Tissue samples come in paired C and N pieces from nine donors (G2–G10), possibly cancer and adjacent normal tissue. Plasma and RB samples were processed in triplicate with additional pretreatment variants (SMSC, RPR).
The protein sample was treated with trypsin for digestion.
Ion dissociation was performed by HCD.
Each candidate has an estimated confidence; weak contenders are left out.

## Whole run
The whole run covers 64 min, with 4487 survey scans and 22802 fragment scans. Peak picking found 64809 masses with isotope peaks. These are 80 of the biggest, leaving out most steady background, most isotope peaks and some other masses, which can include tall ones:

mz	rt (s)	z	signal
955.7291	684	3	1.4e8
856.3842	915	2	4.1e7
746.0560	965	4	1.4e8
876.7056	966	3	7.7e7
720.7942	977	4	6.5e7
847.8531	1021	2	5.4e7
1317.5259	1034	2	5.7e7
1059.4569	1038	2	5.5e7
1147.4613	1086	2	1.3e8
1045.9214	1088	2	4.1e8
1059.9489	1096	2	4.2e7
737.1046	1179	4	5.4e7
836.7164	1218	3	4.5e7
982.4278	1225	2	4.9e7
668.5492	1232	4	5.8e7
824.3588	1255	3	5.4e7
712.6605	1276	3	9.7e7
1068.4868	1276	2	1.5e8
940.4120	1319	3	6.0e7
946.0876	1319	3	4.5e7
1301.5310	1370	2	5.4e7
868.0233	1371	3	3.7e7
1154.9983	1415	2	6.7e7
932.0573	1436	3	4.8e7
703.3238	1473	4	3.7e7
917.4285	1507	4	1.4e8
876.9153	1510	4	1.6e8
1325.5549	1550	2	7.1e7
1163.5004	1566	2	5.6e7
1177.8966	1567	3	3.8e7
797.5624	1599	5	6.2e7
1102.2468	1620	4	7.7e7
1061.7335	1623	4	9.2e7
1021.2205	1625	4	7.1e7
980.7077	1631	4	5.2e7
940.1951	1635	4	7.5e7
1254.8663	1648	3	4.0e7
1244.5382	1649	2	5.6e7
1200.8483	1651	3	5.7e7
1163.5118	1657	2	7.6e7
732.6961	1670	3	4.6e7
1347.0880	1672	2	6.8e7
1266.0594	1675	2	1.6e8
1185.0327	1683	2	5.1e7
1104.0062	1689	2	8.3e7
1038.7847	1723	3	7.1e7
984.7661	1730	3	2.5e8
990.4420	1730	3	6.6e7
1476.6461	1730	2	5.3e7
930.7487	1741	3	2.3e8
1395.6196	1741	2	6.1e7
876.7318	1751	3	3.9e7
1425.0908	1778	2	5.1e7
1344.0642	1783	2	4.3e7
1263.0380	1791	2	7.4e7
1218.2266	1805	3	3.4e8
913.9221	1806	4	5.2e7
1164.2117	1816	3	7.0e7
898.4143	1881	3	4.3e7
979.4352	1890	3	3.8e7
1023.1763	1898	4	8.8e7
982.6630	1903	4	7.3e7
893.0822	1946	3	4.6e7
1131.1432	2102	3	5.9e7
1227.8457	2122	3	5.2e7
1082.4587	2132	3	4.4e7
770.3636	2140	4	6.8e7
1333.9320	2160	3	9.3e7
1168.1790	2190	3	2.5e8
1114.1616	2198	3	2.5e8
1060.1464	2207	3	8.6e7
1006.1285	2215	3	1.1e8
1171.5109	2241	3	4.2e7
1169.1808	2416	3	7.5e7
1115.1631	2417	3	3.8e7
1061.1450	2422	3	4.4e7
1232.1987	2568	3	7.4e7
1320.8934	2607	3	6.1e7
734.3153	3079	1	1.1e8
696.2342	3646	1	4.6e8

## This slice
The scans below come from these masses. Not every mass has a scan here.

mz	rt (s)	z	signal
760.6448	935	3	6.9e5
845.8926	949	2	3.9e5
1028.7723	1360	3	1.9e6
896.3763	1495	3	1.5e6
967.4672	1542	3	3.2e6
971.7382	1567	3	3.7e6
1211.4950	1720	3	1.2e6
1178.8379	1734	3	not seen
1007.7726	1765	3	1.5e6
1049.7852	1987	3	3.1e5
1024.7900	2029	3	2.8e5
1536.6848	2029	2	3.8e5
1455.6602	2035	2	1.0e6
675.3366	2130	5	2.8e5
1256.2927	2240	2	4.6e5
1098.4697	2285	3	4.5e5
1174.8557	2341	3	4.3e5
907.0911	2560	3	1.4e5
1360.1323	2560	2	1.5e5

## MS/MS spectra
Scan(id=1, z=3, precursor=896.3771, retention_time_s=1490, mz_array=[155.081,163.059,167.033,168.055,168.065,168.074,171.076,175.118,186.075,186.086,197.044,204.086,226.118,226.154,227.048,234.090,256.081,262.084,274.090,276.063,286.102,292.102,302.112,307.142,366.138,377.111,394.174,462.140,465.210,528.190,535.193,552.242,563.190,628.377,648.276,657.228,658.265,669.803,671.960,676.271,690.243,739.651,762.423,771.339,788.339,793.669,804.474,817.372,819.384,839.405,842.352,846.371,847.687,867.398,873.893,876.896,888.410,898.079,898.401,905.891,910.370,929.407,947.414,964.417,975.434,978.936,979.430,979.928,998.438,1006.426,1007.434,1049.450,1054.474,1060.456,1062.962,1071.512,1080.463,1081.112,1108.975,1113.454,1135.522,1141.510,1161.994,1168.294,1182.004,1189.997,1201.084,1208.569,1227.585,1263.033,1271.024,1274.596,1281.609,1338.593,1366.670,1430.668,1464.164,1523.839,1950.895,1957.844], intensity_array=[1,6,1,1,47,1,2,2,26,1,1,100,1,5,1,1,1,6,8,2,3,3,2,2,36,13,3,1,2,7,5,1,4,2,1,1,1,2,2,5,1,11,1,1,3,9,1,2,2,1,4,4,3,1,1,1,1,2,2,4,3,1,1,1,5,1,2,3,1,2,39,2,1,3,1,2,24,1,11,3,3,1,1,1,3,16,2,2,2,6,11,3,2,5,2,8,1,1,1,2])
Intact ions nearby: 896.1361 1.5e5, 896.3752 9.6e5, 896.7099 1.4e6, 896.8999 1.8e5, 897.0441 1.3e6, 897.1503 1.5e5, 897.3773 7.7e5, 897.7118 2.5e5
Explained peaks: 168.065 [ox HexNAc-2H2O]; 186.075 [ox HexNAc-H2O]; 204.086 [ox HexNAc]; 226.154 [int PK]; 234.090 [a2+]; 262.084 [b2+]; 276.063 [int C[Carbamidomethyl]D]; 302.112 [int DW]; 307.142 [y2+]; 366.138 [ox HexHexNAc]; 377.111 [b3+]; 394.174 [y3+]; 462.140 [int C[Carbamidomethyl]DW]; 465.210 [y4+]; 528.190 [ox Hex2HexNAc]; 535.193 [a4+]; 552.242 [y5+]; 563.190 [b4+]; 648.276 [a5+]; 658.265 [b5-H2O+]; 671.960 [Y1+++]; 676.271 [b5+]; 739.651 [Y2+++]; 788.339 [Y2+Fuc+++]; 793.669 [Y3+++]; 846.371 [y14-H2O++]; 847.687 [Y4+++]; 905.891 [Y0++]; 910.370 [y8+]; 1007.434 [Y1++]; 1080.463 [Y1+Fuc++]; 1108.975 [Y2++]; 1135.522 [y10+]; 1182.004 [Y2+Fuc++]; 1189.997 [Y3++]; 1271.024 [Y4++]
First choice: TC[Carbamidomethyl]DWLPKPNM[Oxidation]SASC[Carbamidomethyl]K carrying about 876 Da of N-glycan of unsettled composition, 90%

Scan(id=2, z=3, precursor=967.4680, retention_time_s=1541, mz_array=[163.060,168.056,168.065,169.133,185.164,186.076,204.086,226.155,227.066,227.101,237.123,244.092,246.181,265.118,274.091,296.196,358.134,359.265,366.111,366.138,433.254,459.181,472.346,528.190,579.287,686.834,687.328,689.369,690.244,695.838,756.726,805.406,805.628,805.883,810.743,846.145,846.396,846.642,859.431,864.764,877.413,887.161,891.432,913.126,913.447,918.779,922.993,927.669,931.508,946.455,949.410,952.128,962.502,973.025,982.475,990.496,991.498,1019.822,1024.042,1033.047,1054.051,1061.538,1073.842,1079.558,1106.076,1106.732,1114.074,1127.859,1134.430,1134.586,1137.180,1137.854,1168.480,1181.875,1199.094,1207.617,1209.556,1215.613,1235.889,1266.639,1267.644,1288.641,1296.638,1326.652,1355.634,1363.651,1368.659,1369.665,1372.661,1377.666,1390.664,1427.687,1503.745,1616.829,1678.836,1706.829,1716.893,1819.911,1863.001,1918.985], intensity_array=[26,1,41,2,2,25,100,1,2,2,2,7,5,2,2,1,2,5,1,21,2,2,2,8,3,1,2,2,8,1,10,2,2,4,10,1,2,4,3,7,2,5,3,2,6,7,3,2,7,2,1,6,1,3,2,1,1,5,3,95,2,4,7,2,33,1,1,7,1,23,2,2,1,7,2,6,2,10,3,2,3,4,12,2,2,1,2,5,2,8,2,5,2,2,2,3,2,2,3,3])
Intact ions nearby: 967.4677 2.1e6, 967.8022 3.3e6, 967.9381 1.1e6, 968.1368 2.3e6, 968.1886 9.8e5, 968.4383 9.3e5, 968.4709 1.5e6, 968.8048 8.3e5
Explained peaks: 168.065 [ox HexNAc-2H2O]; 186.076 [ox HexNAc-H2O]; 204.086 [ox HexNAc]; 237.123 [a2+]; 246.181 [y2+]; 265.118 [b2+]; 359.265 [y3+]; 366.138 [ox HexHexNAc]; 472.346 [y4+]; 528.190 [ox Hex2HexNAc]; 579.287 [b5+]; 686.834 [b13-H2O++]; 687.328 [b13-NH3++]; 695.838 [b13++]; 756.726 [Y2+++]; 805.406 [Y2+Fuc+++]; 810.743 [Y3+++]; 864.764 [Y4+++]; 877.413 [b8+]; 918.779 [Y5+++]; 931.508 [Y0++]; 962.502 [a9+]; 990.496 [b9+]; 991.498 [b9+ M+1]; 1033.047 [Y1++]; 1061.538 [b10+]; 1106.076 [Y1+Fuc++]; 1134.586 [Y2++]; 1207.617 [Y2+Fuc++]; 1215.613 [Y3++]; 1296.638 [Y4++]; 1372.661 [b13-H2O+]; 1377.666 [Y5++]; 1390.664 [b13+]; 1503.745 [b14+]; 1616.829 [b15+]
First choice: YTGTRPSNLAN[Glycan:HexNAc2Hex3Fuc1]NTILVK, 90%

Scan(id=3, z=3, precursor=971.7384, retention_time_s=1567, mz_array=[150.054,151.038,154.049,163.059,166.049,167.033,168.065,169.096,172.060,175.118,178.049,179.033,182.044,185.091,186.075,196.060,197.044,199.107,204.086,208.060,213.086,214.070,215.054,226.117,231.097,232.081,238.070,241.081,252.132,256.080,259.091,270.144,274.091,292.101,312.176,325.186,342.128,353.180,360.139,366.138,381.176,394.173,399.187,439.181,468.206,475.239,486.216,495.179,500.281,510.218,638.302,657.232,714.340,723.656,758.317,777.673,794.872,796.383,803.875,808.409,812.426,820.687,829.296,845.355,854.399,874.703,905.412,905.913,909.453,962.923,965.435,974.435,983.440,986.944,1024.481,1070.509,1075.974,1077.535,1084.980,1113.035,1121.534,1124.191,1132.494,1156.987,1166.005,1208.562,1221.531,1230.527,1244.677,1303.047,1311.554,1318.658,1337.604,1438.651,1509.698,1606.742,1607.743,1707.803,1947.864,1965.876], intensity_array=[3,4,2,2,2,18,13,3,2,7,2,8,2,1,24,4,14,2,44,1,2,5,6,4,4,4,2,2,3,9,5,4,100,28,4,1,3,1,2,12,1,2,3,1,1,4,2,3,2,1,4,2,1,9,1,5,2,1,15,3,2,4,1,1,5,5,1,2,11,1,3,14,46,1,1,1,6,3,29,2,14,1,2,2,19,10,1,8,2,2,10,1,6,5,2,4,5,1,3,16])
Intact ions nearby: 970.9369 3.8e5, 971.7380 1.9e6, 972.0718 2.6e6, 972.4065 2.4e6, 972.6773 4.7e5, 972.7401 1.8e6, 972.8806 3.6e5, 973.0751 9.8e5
Explained peaks: 168.065 [ox HexNAc-2H2O]; 169.096 [int PA]; 175.118 [y1+]; 185.091 [int SP]; 186.075 [ox HexNAc-H2O]; 199.107 [int TP]; 204.086 [ox HexNAc]; 213.086 [int PD]; 231.097 [a2+]; 241.081 [b2-H2O+]; 252.132 [int TPA-H2O]; 259.091 [b2+]; 270.144 [int TPA]; 274.091 [ox NeuAc-H2O]; 292.101 [ox NeuAc]; 312.176 [y2+]; 342.128 [b3-H2O+]; 360.139 [b3+]; 366.138 [ox HexHexNAc]; 399.187 [int ETPA]; 439.181 [b4-H2O+]; 475.239 [y3+]; 486.216 [int PATES]; 510.218 [b5-H2O+]; 638.302 [y4+]; 657.232 [ox HexHexNAcNeuAc]; 723.656 [Y1+++]; 758.317 [b7+]; 794.872 [y14-H2O++]; 803.875 [y14++]; 808.409 [y6+]; 845.355 [b8+]; 854.399 [y15++]; 909.453 [y7+]; 983.440 [Y0++]; 1024.481 [y8+]; 1084.980 [Y1++]; 1121.534 [y9+]; 1208.562 [y10+]; 1337.604 [y11+]; 1438.651 [y12+]; 1509.698 [y13+]; 1606.742 [y14+]; 1607.743 [y14+ M+1]; 1707.803 [y15+]; 1965.876 [Y0+]
First choice: EETPATESPDTGLYYHR with O-linked sugar of composition HexNAc1Hex1NeuAc2 (+947.323 Da) (unlocalised), 90%

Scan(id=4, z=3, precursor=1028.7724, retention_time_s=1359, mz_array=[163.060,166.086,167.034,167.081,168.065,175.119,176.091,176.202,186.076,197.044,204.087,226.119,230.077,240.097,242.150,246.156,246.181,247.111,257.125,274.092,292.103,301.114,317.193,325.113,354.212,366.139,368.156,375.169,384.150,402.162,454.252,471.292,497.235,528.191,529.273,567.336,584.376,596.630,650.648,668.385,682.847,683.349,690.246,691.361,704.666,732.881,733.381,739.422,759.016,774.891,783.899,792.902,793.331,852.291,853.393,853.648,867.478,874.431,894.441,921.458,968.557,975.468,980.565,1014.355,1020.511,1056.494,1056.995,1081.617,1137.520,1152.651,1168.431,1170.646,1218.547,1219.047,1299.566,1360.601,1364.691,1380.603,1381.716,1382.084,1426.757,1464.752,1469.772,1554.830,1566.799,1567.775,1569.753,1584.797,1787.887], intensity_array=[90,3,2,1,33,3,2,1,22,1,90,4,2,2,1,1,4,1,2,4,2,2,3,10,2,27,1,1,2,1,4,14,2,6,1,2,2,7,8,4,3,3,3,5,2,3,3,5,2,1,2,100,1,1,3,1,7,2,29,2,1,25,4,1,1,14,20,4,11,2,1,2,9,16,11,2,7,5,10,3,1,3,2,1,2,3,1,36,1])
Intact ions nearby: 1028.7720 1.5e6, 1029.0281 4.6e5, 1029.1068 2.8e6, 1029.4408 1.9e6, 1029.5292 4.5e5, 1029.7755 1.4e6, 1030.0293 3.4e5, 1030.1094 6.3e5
Explained peaks: 168.065 [ox HexNAc-2H2O]; 175.119 [y1+]; 186.076 [ox HexNAc-H2O]; 204.087 [ox HexNAc]; 230.077 [b2+]; 242.150 [int LQ]; 246.156 [y2+]; 301.114 [b3+]; 317.193 [y3+]; 366.139 [ox HexHexNAc]; 384.150 [b4-H2O+]; 402.162 [b4+]; 454.252 [y4+]; 497.235 [b5-H2O+]; 528.191 [ox Hex2HexNAc]; 567.336 [y5+]; 596.630 [Y2+++]; 650.648 [Y3+++]; 668.385 [y6+]; 691.361 [Y0++]; 704.666 [Y4+++]; 739.422 [y7+]; 792.902 [Y1++]; 867.478 [y8+]; 894.441 [Y2++]; 975.468 [Y3++]; 980.565 [y9+]; 1056.494 [Y4++]; 1056.995 [Y4++ M+1]; 1081.617 [y10+]; 1137.520 [Y5++]; 1152.651 [y11+]; 1381.716 [Y0+]; 1584.797 [Y1+]; 1787.887 [Y2+]
First choice: DNATLQATLHAAR with an N-glycan of about 1703 Da, composition not settled, 90%

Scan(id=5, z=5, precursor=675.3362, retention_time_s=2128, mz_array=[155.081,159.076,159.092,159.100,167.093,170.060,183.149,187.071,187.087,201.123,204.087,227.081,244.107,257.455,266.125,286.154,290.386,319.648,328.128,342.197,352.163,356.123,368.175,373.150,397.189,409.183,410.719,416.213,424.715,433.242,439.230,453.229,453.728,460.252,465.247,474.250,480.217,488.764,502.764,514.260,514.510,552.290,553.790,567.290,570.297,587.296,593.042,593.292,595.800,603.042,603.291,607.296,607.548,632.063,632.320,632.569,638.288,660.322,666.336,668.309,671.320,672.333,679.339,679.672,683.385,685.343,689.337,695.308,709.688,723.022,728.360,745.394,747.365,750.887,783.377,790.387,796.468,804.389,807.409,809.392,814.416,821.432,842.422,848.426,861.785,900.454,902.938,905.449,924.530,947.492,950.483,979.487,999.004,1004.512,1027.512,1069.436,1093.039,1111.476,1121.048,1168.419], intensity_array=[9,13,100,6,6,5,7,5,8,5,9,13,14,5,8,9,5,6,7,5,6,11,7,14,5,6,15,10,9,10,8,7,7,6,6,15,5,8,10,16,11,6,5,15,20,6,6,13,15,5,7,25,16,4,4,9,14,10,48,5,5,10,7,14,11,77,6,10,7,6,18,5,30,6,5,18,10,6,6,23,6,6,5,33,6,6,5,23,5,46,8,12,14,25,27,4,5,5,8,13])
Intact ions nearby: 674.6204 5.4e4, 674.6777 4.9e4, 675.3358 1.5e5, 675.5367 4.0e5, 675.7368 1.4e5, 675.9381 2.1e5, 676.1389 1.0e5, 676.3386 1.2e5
Explained peaks: 155.081 [int GP]; 159.076 [int TG]; 159.092 [W immonium]; 187.071 [int GE]; 244.107 [int WG]; 266.125 [int HQ]; 286.154 [int VW]; 319.648 [b6++]; 342.197 [y6++]; 352.163 [b3+]; 368.175 [b7++]; 373.150 [int WGE]; 416.213 [y4-NH3+]; 424.715 [b8++]; 433.242 [y4+]; 465.247 [b9-H2O++]; 474.250 [b9++]; 480.217 [b4+]; 552.290 [y5-H2O+]; 567.290 [b10++]; 570.297 [y5+]; 587.296 [b11-NH3++]; 595.800 [b11++]; 638.288 [b6+]; 660.322 [b12++]; 683.385 [y6+]; 685.343 [y18+++]; 728.360 [y19+++]; 747.365 [y20+++]; 796.468 [y7+]; 809.392 [y21+++]; 814.416 [y13++]; 842.422 [y22+++]; 848.426 [b8+]; 924.530 [y8+]; 947.492 [b9+]; 950.483 [y16++]; 1027.512 [y18++]
First choice: VDHQTGPIVWGEPGTNGQH[Carbamidomethyl]AFYQLIHQGTK, 45% / VDHQTGPIVWGE[Carbamidomethyl]PGTNGQHAFYQLIHQGTK, 15% / none of these, 40%

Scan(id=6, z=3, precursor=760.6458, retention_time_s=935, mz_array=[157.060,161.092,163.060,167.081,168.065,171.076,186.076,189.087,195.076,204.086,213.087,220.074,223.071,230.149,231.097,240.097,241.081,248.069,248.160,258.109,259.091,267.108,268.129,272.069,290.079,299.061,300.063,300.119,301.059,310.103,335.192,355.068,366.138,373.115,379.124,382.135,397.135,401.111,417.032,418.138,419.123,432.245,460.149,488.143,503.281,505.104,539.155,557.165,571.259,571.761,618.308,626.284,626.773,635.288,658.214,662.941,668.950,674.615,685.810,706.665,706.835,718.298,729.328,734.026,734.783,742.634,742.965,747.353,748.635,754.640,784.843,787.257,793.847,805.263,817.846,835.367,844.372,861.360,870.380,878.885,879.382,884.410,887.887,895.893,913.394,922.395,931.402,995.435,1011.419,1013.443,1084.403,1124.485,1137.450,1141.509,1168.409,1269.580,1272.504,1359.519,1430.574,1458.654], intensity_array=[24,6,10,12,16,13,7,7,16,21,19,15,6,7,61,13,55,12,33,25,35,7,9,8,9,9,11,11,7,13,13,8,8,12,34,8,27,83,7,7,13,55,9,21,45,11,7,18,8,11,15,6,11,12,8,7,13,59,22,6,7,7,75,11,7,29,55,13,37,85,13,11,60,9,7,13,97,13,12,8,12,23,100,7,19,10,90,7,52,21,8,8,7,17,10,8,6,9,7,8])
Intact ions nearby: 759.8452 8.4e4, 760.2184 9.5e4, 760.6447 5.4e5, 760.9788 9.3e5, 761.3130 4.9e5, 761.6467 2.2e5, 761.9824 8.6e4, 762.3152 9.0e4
Explained peaks: 161.092 [int ST-CO]; 171.076 [int ST-H2O]; 189.087 [int ST]; 220.074 [int C[Carbamidomethyl]S-CO]; 230.149 [y2-H2O+]; 231.097 [a2+]; 240.097 [int QE-H2O]; 241.081 [b2-H2O+]; 248.069 [int C[Carbamidomethyl]S]; 248.160 [y2+]; 258.109 [int QE]; 259.091 [b2+]; 267.108 [int EH]; 272.069 [int EC[Carbamidomethyl]-H2O]; 290.079 [int EC[Carbamidomethyl]]; 335.192 [y3+]; 382.135 [int HED]; 401.111 [b3-H2O+]; 419.123 [b3+]; 432.245 [y4+]; 488.143 [b4-H2O+]; 503.281 [y5+]; 571.259 [y10++]; 571.761 [y10++ M+1]; 618.308 [y6+]; 626.284 [y11-H2O++]; 626.773 [y11-NH3++]; 635.288 [y11++]; 674.615 [y18+++]; 685.810 [y12++]; 729.328 [y13++]; 747.353 [y7+]; 754.640 [p-H2O+++]; 784.843 [y14-H2O++]; 793.847 [y14++]; 805.263 [b7-H2O+]; 835.367 [y15-H2O++]; 844.372 [y15++]; 878.885 [y16-H2O++]; 879.382 [y16-NH3++]; 884.410 [y8+]; 887.887 [y16++]; 922.395 [y17-H2O++]; 931.402 [y17++]; 995.435 [y9-H2O+]; 1011.419 [y18++]; 1013.443 [y9+]; 1124.485 [y10-NH3+]; 1141.509 [y10+]
First choice: EEC[Carbamidomethyl]SSTESTQQEHEDAPSTK, 99%

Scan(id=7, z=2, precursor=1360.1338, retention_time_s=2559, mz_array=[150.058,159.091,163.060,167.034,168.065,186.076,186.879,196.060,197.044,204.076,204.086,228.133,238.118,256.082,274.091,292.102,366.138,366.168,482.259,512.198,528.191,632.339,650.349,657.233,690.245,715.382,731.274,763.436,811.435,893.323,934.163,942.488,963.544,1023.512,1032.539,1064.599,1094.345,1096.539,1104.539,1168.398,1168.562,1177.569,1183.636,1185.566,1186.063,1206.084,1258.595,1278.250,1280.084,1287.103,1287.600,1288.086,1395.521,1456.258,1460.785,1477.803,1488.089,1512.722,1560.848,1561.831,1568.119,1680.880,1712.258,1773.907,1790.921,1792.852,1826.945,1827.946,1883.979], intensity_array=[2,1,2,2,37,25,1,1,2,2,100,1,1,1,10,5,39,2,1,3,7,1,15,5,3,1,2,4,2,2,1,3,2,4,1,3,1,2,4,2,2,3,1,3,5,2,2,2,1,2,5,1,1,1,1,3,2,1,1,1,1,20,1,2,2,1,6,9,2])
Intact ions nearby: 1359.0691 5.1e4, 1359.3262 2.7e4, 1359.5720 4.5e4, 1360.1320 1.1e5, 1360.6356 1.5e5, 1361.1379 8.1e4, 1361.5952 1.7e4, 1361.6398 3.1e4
Explained peaks: 159.091 [W immonium]; 168.065 [ox HexNAc-2H2O]; 186.076 [ox HexNAc-H2O]; 204.086 [ox HexNAc]; 228.133 [b2+]; 366.138 [ox HexHexNAc]; 482.259 [y4+]; 512.198 [ox HexHexNAcFuc]; 528.191 [ox Hex2HexNAc]; 632.339 [y6-H2O+]; 650.349 [y6+]; 715.382 [b6+]; 763.436 [y7+]; 811.435 [b7-NH3+]; 942.488 [Y2++]; 963.544 [y9+]; 1023.512 [Y3++]; 1064.599 [y10+]; 1104.539 [Y4++]; 1185.566 [Y5++]; 1186.063 [Y5++ M+1]; 1477.803 [Y0+]; 1680.880 [Y1+]; 1826.945 [Y1+Fuc+]; 1827.946 [Y1+Fuc+ M+1]; 1883.979 [Y2+]
First choice: LNWTSLLPASFTK with an N-glycan of about 1241 Da, composition not settled, 90%

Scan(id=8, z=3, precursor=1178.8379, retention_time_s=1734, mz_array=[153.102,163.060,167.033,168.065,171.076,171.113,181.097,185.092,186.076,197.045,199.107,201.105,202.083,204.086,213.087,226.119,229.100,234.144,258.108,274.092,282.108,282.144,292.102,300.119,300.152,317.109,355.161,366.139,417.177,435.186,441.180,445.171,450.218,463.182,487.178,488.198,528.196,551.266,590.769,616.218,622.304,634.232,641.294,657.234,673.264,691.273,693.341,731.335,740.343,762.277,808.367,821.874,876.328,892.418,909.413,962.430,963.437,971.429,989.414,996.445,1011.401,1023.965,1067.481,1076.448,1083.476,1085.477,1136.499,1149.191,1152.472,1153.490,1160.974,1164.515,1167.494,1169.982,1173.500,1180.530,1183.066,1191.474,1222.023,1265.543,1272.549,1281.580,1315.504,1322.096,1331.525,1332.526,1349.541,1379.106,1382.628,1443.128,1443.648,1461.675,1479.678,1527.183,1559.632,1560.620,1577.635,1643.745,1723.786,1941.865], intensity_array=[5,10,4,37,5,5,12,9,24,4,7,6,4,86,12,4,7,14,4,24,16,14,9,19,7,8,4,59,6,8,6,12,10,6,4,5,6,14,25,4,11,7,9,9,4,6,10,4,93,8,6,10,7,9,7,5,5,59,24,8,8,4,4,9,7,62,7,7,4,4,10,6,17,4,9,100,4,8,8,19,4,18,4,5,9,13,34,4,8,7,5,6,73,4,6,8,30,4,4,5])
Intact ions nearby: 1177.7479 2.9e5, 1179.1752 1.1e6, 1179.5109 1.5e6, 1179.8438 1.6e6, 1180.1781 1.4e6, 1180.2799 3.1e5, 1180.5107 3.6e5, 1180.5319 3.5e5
Explained peaks: 171.113 [int TP-CO]; 181.097 [int TP-H2O]; 185.092 [int PS]; 199.107 [int TP]; 202.083 [b2+]; 213.087 [int PD]; 234.144 [y2+]; 258.108 [int EQ]; 282.108 [int PDS-H2O]; 282.144 [int PTT-H2O]; 300.119 [int PDS]; 300.152 [int PTT]; 317.109 [b3+]; 450.218 [y4+]; 463.182 [int PDSY]; 487.178 [b5-H2O+]; 488.198 [int PSSTD]; 551.266 [y5+]; 590.769 [y12++]; 616.218 [b6-H2O+]; 622.304 [y6+]; 634.232 [b6+]; 641.294 [y13++]; 693.341 [y7+]; 731.335 [y15-H2O++]; 740.343 [y15++]; 808.367 [y8+]; 821.874 [y16++]; 876.328 [b8+]; 909.413 [y9+]; 962.430 [y19-H2O++]; 971.429 [y19++]; 989.414 [b9+]; 996.445 [y10+]; 1076.448 [b10+]; 1083.476 [y11+]; 1180.530 [y12+]; 1191.474 [b11+]; 1281.580 [y13+]; 1331.525 [b13-H2O+]; 1332.526 [b13-NH3+]; 1349.541 [b13+]; 1382.628 [y14+]; 1461.675 [y15-H2O+]; 1479.678 [y15+]; 1941.865 [y19+]
First choice: SNDSTEQNLSDGTPM[Oxidation]PDSYPTTPSSTDAATSESK, 99%

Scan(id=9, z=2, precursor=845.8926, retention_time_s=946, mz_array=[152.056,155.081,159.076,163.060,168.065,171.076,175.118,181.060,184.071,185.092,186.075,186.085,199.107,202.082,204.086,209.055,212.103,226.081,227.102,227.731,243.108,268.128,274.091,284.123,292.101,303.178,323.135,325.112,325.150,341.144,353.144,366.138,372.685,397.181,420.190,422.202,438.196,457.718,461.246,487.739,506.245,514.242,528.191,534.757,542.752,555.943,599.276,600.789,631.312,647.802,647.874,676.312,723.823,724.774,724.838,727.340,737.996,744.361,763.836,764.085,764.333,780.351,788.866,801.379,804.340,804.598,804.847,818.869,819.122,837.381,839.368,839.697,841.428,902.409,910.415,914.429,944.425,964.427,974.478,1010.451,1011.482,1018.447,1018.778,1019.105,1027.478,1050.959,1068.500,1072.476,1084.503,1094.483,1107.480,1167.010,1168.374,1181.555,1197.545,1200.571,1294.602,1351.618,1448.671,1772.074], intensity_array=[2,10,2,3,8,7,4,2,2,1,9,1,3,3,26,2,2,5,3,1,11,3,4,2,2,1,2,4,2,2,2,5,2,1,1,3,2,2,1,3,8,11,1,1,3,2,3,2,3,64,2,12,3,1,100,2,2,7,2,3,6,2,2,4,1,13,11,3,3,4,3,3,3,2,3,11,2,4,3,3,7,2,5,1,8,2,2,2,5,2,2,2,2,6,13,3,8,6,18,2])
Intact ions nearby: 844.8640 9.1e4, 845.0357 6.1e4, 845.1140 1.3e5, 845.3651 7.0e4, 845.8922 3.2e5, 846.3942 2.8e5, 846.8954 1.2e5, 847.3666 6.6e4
Explained peaks: 155.081 [int PG]; 159.076 [int SA]; 171.076 [int P[Oxidation]G]; 175.118 [y1+]; 199.107 [int P[Oxidation]P[Oxidation]-CO]; 226.081 [b2-NH3+]; 227.102 [int P[Oxidation]P[Oxidation]]; 243.108 [b2+]; 268.128 [int GPP[Oxidation]]; 284.123 [int P[Oxidation]GP[Oxidation]]; 303.178 [y3+]; 323.135 [b3-NH3+]; 325.150 [int GPP[Oxidation]G]; 341.144 [int GP[Oxidation]P[Oxidation]G]; 397.181 [b4+]; 422.202 [int PGPP[Oxidation]G]; 457.718 [y10++]; 461.246 [y5+]; 514.242 [y11++]; 542.752 [y12++]; 599.276 [y13++]; 631.312 [y7+]; 647.802 [y14++]; 676.312 [y15++]; 724.838 [y16++]; 727.340 [y8-NH3+]; 744.361 [y8+]; 780.351 [y17-NH3++]; 788.866 [y17++]; 801.379 [y9+]; 837.381 [p-NH3++]; 914.429 [y10+]; 1010.451 [y11-NH3+]; 1027.478 [y11+]; 1084.503 [y12+]; 1197.545 [y13+]; 1294.602 [y14+]; 1351.618 [y15+]; 1448.671 [y16+]
First choice: NQPGPP[Oxidation]GP[Oxidation]P[Oxidation]GP[Oxidation]P[Oxidation]GSAGAR, 75% / none of these, 25%

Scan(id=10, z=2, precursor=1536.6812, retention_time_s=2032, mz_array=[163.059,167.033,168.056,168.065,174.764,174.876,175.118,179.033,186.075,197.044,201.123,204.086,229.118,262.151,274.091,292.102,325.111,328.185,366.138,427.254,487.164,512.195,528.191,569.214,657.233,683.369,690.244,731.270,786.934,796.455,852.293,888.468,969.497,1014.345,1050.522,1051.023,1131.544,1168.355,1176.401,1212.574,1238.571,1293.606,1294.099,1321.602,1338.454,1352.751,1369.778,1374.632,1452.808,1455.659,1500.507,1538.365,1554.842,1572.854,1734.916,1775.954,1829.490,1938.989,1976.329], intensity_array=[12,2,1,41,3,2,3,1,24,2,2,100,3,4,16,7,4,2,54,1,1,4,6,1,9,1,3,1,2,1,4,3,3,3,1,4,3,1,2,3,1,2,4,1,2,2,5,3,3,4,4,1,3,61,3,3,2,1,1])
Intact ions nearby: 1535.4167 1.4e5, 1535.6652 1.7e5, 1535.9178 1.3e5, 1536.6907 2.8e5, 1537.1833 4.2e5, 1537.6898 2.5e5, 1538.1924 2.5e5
Explained peaks: 168.065 [ox HexNAc-2H2O]; 175.118 [y1+]; 186.075 [ox HexNAc-H2O]; 201.123 [a2+]; 204.086 [ox HexNAc]; 229.118 [b2+]; 262.151 [y2+]; 328.185 [b3+]; 366.138 [ox HexHexNAc]; 427.254 [b4+]; 528.191 [ox Hex2HexNAc]; 683.369 [b6+]; 786.934 [Y1++]; 796.455 [b7+]; 888.468 [Y2++]; 969.497 [Y3++]; 1050.522 [Y4++]; 1131.544 [Y5++]; 1369.778 [Y0+]; 1572.854 [Y1+]
First choice: DLVVQQLVNVSR plus an N-glycan near 1703 Da; its composition is open, 90%

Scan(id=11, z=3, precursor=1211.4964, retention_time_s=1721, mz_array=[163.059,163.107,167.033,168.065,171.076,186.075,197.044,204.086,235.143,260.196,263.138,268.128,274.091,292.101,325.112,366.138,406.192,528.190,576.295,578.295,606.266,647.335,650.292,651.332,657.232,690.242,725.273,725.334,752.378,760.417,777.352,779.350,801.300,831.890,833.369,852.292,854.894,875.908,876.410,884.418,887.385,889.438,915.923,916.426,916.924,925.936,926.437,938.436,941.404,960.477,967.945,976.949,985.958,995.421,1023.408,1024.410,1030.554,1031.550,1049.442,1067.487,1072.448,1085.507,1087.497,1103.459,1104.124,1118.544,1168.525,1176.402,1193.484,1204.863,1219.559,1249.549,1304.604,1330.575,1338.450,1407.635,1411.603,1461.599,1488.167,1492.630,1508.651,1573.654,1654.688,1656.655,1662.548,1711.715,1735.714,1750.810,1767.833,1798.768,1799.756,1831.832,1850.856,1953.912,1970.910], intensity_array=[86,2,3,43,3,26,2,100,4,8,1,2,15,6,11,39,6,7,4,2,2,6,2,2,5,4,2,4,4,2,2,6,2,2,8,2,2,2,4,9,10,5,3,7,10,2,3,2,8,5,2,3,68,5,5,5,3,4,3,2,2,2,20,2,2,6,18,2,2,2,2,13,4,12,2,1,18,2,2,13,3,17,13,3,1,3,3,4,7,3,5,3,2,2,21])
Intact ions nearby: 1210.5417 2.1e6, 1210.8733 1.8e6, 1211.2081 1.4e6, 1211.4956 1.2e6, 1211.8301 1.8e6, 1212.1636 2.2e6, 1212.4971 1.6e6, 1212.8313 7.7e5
Explained peaks: 168.065 [ox HexNAc-2H2O]; 186.075 [ox HexNAc-H2O]; 204.086 [ox HexNAc]; 235.143 [a2+]; 260.196 [y2+]; 263.138 [b2+]; 366.138 [ox HexHexNAc]; 528.190 [ox Hex2HexNAc]; 650.292 [b5+]; 651.332 [y5+]; 725.334 [Y2+++]; 752.378 [y6+]; 779.350 [Y3+++]; 833.369 [Y4+++]; 884.418 [Y0++]; 887.385 [Y5+++]; 889.438 [y7+]; 960.477 [y8+]; 985.958 [Y1++]; 1087.497 [Y2++]; 1118.544 [y10+]; 1168.525 [Y3++]; 1249.549 [Y4++]; 1330.575 [Y5++]; 1508.651 [b13+]; 1767.833 [Y0+]; 1970.910 [Y1+]
First choice: VYC[Carbamidomethyl]NLSAAHTFEDLK with an N-glycan of about 1865 Da, composition not settled, 90%

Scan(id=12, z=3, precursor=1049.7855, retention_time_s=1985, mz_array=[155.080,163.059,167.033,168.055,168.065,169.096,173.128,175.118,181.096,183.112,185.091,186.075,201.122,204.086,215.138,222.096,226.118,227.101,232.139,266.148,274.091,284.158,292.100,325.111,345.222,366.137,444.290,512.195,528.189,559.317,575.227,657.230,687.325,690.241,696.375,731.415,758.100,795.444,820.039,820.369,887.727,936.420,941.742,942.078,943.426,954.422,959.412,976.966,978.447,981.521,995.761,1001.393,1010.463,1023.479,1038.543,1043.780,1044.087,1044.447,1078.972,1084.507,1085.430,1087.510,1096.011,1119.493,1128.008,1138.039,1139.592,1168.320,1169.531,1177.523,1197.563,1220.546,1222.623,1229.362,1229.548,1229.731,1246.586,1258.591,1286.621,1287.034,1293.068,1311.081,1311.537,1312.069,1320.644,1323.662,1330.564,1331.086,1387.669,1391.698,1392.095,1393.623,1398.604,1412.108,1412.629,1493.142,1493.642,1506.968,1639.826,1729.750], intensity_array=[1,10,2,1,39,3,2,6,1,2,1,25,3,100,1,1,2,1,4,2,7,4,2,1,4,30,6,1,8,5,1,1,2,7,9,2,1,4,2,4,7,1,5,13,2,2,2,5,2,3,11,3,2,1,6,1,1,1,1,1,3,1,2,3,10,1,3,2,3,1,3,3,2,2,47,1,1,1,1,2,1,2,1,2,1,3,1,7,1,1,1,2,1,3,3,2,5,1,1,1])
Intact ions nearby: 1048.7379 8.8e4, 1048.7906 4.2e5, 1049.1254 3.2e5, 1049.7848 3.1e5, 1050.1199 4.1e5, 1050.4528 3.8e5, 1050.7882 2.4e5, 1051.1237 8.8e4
Explained peaks: 168.065 [ox HexNAc-2H2O]; 173.128 [a2+]; 175.118 [y1+]; 183.112 [b2-H2O+]; 186.075 [ox HexNAc-H2O]; 201.122 [b2+]; 204.086 [ox HexNAc]; 232.139 [y2+]; 284.158 [b3-H2O+]; 345.222 [y3+]; 366.137 [ox HexHexNAc]; 444.290 [y4+]; 528.189 [ox Hex2HexNAc]; 559.317 [y5+]; 696.375 [y6+]; 795.444 [y7+]; 820.039 [Y1+++]; 820.369 [Y1+++ M+1]; 887.727 [Y2+++]; 941.742 [Y3+++]; 942.078 [Y3+++ M+1]; 981.521 [y8+]; 995.761 [Y4+++]; 1038.543 [y9+]; 1128.008 [Y0++]; 1139.592 [y10+]; 1222.623 [y11-CH4SO+]; 1229.548 [Y1++]; 1286.621 [y11+]; 1331.086 [Y2++]; 1387.669 [y12+]; 1412.108 [Y3++]; 1493.142 [Y4++]; 1493.642 [Y4++ M+1]
First choice: VTTYC[Carbamidomethyl]NETM[Oxidation]TGWVHDVLGR with an N-glycan of about 892 Da, composition not settled, 90%

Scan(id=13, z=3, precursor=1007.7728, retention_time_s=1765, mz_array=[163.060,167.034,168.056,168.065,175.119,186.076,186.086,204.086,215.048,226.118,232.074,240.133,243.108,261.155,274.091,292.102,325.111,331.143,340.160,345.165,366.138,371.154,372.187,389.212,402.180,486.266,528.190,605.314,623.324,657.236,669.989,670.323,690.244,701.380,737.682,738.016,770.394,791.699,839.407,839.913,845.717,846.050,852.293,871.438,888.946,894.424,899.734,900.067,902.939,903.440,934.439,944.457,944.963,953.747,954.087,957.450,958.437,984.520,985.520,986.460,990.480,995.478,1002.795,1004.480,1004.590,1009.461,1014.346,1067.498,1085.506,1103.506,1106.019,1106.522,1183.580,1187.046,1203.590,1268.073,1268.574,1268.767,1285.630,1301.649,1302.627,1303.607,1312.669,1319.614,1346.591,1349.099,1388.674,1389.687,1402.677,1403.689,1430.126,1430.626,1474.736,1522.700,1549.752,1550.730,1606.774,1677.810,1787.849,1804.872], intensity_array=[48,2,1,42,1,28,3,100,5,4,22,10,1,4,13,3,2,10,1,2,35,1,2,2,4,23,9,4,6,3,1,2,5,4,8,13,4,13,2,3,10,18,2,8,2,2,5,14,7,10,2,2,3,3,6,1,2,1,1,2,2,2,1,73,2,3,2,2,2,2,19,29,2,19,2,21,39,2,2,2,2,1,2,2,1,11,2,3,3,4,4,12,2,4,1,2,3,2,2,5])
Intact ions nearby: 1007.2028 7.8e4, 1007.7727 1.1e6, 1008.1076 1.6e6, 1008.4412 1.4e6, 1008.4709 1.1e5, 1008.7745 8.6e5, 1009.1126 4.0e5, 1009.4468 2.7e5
Explained peaks: 168.065 [ox HexNAc-2H2O]; 186.076 [ox HexNAc-H2O]; 204.086 [ox HexNAc]; 226.118 [int PQ]; 232.074 [b2+]; 243.108 [int QN]; 261.155 [y2+]; 331.143 [b3+]; 340.160 [int PQN]; 366.138 [ox HexHexNAc]; 372.187 [y3-NH3+]; 389.212 [y3+]; 402.180 [b4+]; 486.266 [y4+]; 528.190 [ox Hex2HexNAc]; 623.324 [y5+]; 669.989 [Y1+++]; 670.323 [Y1+++ M+1]; 737.682 [Y2+++]; 738.016 [Y2+++ M+1]; 770.394 [y6+]; 791.699 [Y3+++]; 845.717 [Y4+++]; 846.050 [Y4+++ M+1]; 871.438 [y7+]; 899.734 [Y5+++]; 900.067 [Y5+++ M+1]; 902.939 [Y0++]; 903.440 [Y0++ M+1]; 934.439 [b9+]; 984.520 [y8+]; 985.520 [y8+ M+1]; 1004.480 [Y1++]; 1106.019 [Y2++]; 1106.522 [Y2++ M+1]; 1187.046 [Y3++]; 1268.073 [Y4++]; 1268.574 [Y4++ M+1]; 1319.614 [b12+]; 1349.099 [Y5++]; 1403.689 [y12+]; 1474.736 [y13+]; 1804.872 [Y0+]
First choice: AC[Carbamidomethyl]VAGFTNITFHPQNK carrying about 1216 Da of N-glycan of unsettled composition, 90%

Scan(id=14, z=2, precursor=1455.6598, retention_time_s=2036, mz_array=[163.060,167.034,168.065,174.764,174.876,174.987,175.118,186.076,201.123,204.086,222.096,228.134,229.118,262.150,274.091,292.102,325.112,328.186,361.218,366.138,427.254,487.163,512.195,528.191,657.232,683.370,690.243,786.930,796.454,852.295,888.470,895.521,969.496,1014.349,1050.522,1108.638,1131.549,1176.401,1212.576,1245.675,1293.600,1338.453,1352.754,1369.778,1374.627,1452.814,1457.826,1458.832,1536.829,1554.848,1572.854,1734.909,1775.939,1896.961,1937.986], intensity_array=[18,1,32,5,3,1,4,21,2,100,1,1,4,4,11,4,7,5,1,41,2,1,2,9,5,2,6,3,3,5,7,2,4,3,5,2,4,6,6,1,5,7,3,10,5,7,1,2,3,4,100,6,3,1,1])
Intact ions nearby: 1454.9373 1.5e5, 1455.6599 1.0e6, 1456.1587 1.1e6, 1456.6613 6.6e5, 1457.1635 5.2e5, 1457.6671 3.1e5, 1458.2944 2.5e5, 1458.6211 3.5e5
Explained peaks: 168.065 [ox HexNAc-2H2O]; 175.118 [y1+]; 186.076 [ox HexNAc-H2O]; 201.123 [a2+]; 204.086 [ox HexNAc]; 228.134 [int VQ]; 229.118 [b2+]; 262.150 [y2+]; 328.186 [b3+]; 361.218 [y3+]; 366.138 [ox HexHexNAc]; 427.254 [b4+]; 528.191 [ox Hex2HexNAc]; 683.370 [b6+]; 786.930 [Y1++]; 796.454 [b7+]; 888.470 [Y2++]; 895.521 [b8+]; 969.496 [Y3++]; 1050.522 [Y4++]; 1108.638 [b10+]; 1131.549 [Y5++]; 1369.778 [Y0+]; 1572.854 [Y1+]; 1775.939 [Y2+]; 1937.986 [Y3+]
First choice: DLVVQQLVNVSR, glycosylated (about 1541 Da of glycan, composition uncertain), 90%

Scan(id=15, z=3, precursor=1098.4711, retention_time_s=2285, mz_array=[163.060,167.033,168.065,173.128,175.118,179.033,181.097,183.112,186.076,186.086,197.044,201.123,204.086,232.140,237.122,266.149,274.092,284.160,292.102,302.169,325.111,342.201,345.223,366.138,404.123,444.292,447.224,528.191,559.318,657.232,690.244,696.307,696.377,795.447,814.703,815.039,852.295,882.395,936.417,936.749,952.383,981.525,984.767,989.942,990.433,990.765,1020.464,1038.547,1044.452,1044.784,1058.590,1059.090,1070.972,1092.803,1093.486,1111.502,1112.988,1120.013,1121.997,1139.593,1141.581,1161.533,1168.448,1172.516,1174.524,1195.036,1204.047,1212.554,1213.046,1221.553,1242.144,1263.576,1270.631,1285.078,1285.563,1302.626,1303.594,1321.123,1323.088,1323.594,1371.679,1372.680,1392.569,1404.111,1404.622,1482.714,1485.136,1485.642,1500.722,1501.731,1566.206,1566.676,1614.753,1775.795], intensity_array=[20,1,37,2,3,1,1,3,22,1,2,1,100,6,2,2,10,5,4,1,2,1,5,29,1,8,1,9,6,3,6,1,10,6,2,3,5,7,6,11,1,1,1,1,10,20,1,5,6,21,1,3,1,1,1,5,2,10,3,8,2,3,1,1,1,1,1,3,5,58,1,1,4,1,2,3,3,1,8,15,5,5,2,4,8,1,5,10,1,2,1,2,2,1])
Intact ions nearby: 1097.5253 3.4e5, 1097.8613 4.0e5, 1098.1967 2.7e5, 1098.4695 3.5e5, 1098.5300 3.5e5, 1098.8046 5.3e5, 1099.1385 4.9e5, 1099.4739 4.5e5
Explained peaks: 168.065 [ox HexNAc-2H2O]; 173.128 [a2+]; 175.118 [y1+]; 183.112 [b2-H2O+]; 186.076 [ox HexNAc-H2O]; 201.123 [b2+]; 204.086 [ox HexNAc]; 232.140 [y2+]; 284.160 [b3-H2O+]; 302.169 [b3+]; 345.223 [y3+]; 366.138 [ox HexHexNAc]; 404.123 [int C[Carbamidomethyl]NE]; 444.292 [y4+]; 447.224 [b4-H2O+]; 528.191 [ox Hex2HexNAc]; 559.318 [y5+]; 696.377 [y6+]; 795.447 [y7+]; 814.703 [Y1+++]; 815.039 [Y1+++ M+1]; 882.395 [Y2+++]; 936.417 [Y3+++]; 936.749 [Y3+++ M+1]; 981.525 [y8+]; 990.433 [Y4+++]; 990.765 [Y4+++ M+1]; 1038.547 [y9+]; 1044.452 [Y5+++]; 1044.784 [Y5+++ M+1]; 1120.013 [Y0++]; 1139.593 [y10+]; 1221.553 [Y1++]; 1270.631 [y11+]; 1323.088 [Y2++]; 1323.594 [Y2++ M+1]; 1371.679 [y12+]; 1372.680 [y12+ M+1]; 1404.111 [Y3++]; 1404.622 [Y3++ M+1]; 1482.714 [y13-H2O+]; 1485.136 [Y4++]; 1485.642 [Y4++ M+1]; 1500.722 [y13+]; 1501.731 [y13+ M+1]; 1614.753 [y14+]
First choice: VTTYC[Carbamidomethyl]NETMTGWVHDVLGR with an N-glycan of about 1054 Da, composition not settled, 90%

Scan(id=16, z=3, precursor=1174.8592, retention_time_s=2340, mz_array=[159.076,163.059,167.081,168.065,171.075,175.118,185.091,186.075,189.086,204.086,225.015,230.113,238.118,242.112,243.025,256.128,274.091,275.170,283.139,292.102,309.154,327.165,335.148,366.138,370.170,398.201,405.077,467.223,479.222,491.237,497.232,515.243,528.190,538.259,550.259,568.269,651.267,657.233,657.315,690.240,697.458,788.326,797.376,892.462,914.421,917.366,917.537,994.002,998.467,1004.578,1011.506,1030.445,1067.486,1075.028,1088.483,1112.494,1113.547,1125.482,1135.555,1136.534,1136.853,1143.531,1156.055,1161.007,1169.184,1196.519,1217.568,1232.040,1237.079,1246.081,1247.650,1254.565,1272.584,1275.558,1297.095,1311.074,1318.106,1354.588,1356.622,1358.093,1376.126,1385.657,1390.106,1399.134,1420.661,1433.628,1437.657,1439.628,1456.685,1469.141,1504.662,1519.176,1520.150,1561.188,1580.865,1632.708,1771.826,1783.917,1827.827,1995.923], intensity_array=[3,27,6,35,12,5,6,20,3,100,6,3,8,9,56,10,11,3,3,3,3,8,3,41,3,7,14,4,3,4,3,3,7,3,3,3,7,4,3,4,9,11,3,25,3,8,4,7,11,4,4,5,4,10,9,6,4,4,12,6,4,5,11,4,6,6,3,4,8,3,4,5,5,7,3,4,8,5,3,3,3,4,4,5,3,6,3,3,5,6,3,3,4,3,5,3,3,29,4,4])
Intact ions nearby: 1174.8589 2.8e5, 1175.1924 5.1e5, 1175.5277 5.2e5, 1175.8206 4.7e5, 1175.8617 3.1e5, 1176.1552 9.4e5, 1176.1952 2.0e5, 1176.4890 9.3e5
Explained peaks: 168.065 [ox HexNAc-2H2O]; 186.075 [ox HexNAc-H2O]; 204.086 [ox HexNAc]; 275.170 [y2+]; 366.138 [ox HexHexNAc]; 528.190 [ox Hex2HexNAc]; 697.458 [y6+]; 892.462 [Y1++]; 917.537 [y8+]; 994.002 [Y2++]; 1004.578 [y9+]; 1075.028 [Y3++]; 1156.055 [Y4++]; 1237.079 [Y5++]; 1580.865 [Y0+]; 1783.917 [Y1+]
First choice: IYNWSGYPLLVQK, glycosylated (about 1940 Da of glycan, composition uncertain), taking the precursor as the M+2 isotope peak, 90%

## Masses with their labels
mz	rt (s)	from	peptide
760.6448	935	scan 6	EEC[Carbamidomethyl]SSTESTQQEHEDAPSTK
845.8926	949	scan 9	NQPGPP[Oxidation]GP[Oxidation]P[Oxidation]GP[Oxidation]P[Oxidation]GSAGAR (uncertain)
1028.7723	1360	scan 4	DNATLQATLHAAR, glycosylated (about 1703 Da of glycan, composition uncertain)
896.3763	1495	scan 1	TC[Carbamidomethyl]DWLPKPNM[Oxidation]SASC[Carbamidomethyl]K carrying about 876 Da of N-glycan of unsettled composition
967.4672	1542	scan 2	YTGTRPSNLAN[Glycan:HexNAc2Hex3Fuc1]NTILVK
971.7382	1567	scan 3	EETPATESPDTGLYYHR with O-linked sugar of composition HexNAc1Hex1NeuAc2 (+947.323 Da) (unlocalised)
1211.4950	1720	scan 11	VYC[Carbamidomethyl]NLSAAHTFEDLK with an N-glycan of about 1865 Da, composition not settled
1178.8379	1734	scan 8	SNDSTEQNLSDGTPM[Oxidation]PDSYPTTPSSTDAATSESK
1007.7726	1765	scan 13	AC[Carbamidomethyl]VAGFTNITFHPQNK with an N-glycan of about 1216 Da, composition not settled
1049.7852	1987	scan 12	VTTYC[Carbamidomethyl]NETM[Oxidation]TGWVHDVLGR carrying about 892 Da of N-glycan of unsettled composition
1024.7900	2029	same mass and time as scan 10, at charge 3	DLVVQQLVNVSR, glycosylated (about 1703 Da of glycan, composition uncertain)
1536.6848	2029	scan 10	DLVVQQLVNVSR with an N-glycan of about 1703 Da, composition not settled
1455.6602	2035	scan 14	DLVVQQLVNVSR with an N-glycan of about 1541 Da, composition not settled
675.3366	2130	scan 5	VDHQTGPIVWGEPGTNGQH[Carbamidomethyl]AFYQLIHQGTK (only a guess)
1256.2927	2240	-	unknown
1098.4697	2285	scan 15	VTTYC[Carbamidomethyl]NETMTGWVHDVLGR plus an N-glycan near 1054 Da; its composition is open
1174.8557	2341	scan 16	IYNWSGYPLLVQK with an N-glycan of about 1940 Da, composition not settled, taking the precursor as the M+2 isotope peak
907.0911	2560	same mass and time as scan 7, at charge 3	LNWTSLLPASFTK plus an N-glycan near 1241 Da; its composition is open
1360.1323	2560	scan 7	LNWTSLLPASFTK, glycosylated (about 1241 Da of glycan, composition uncertain)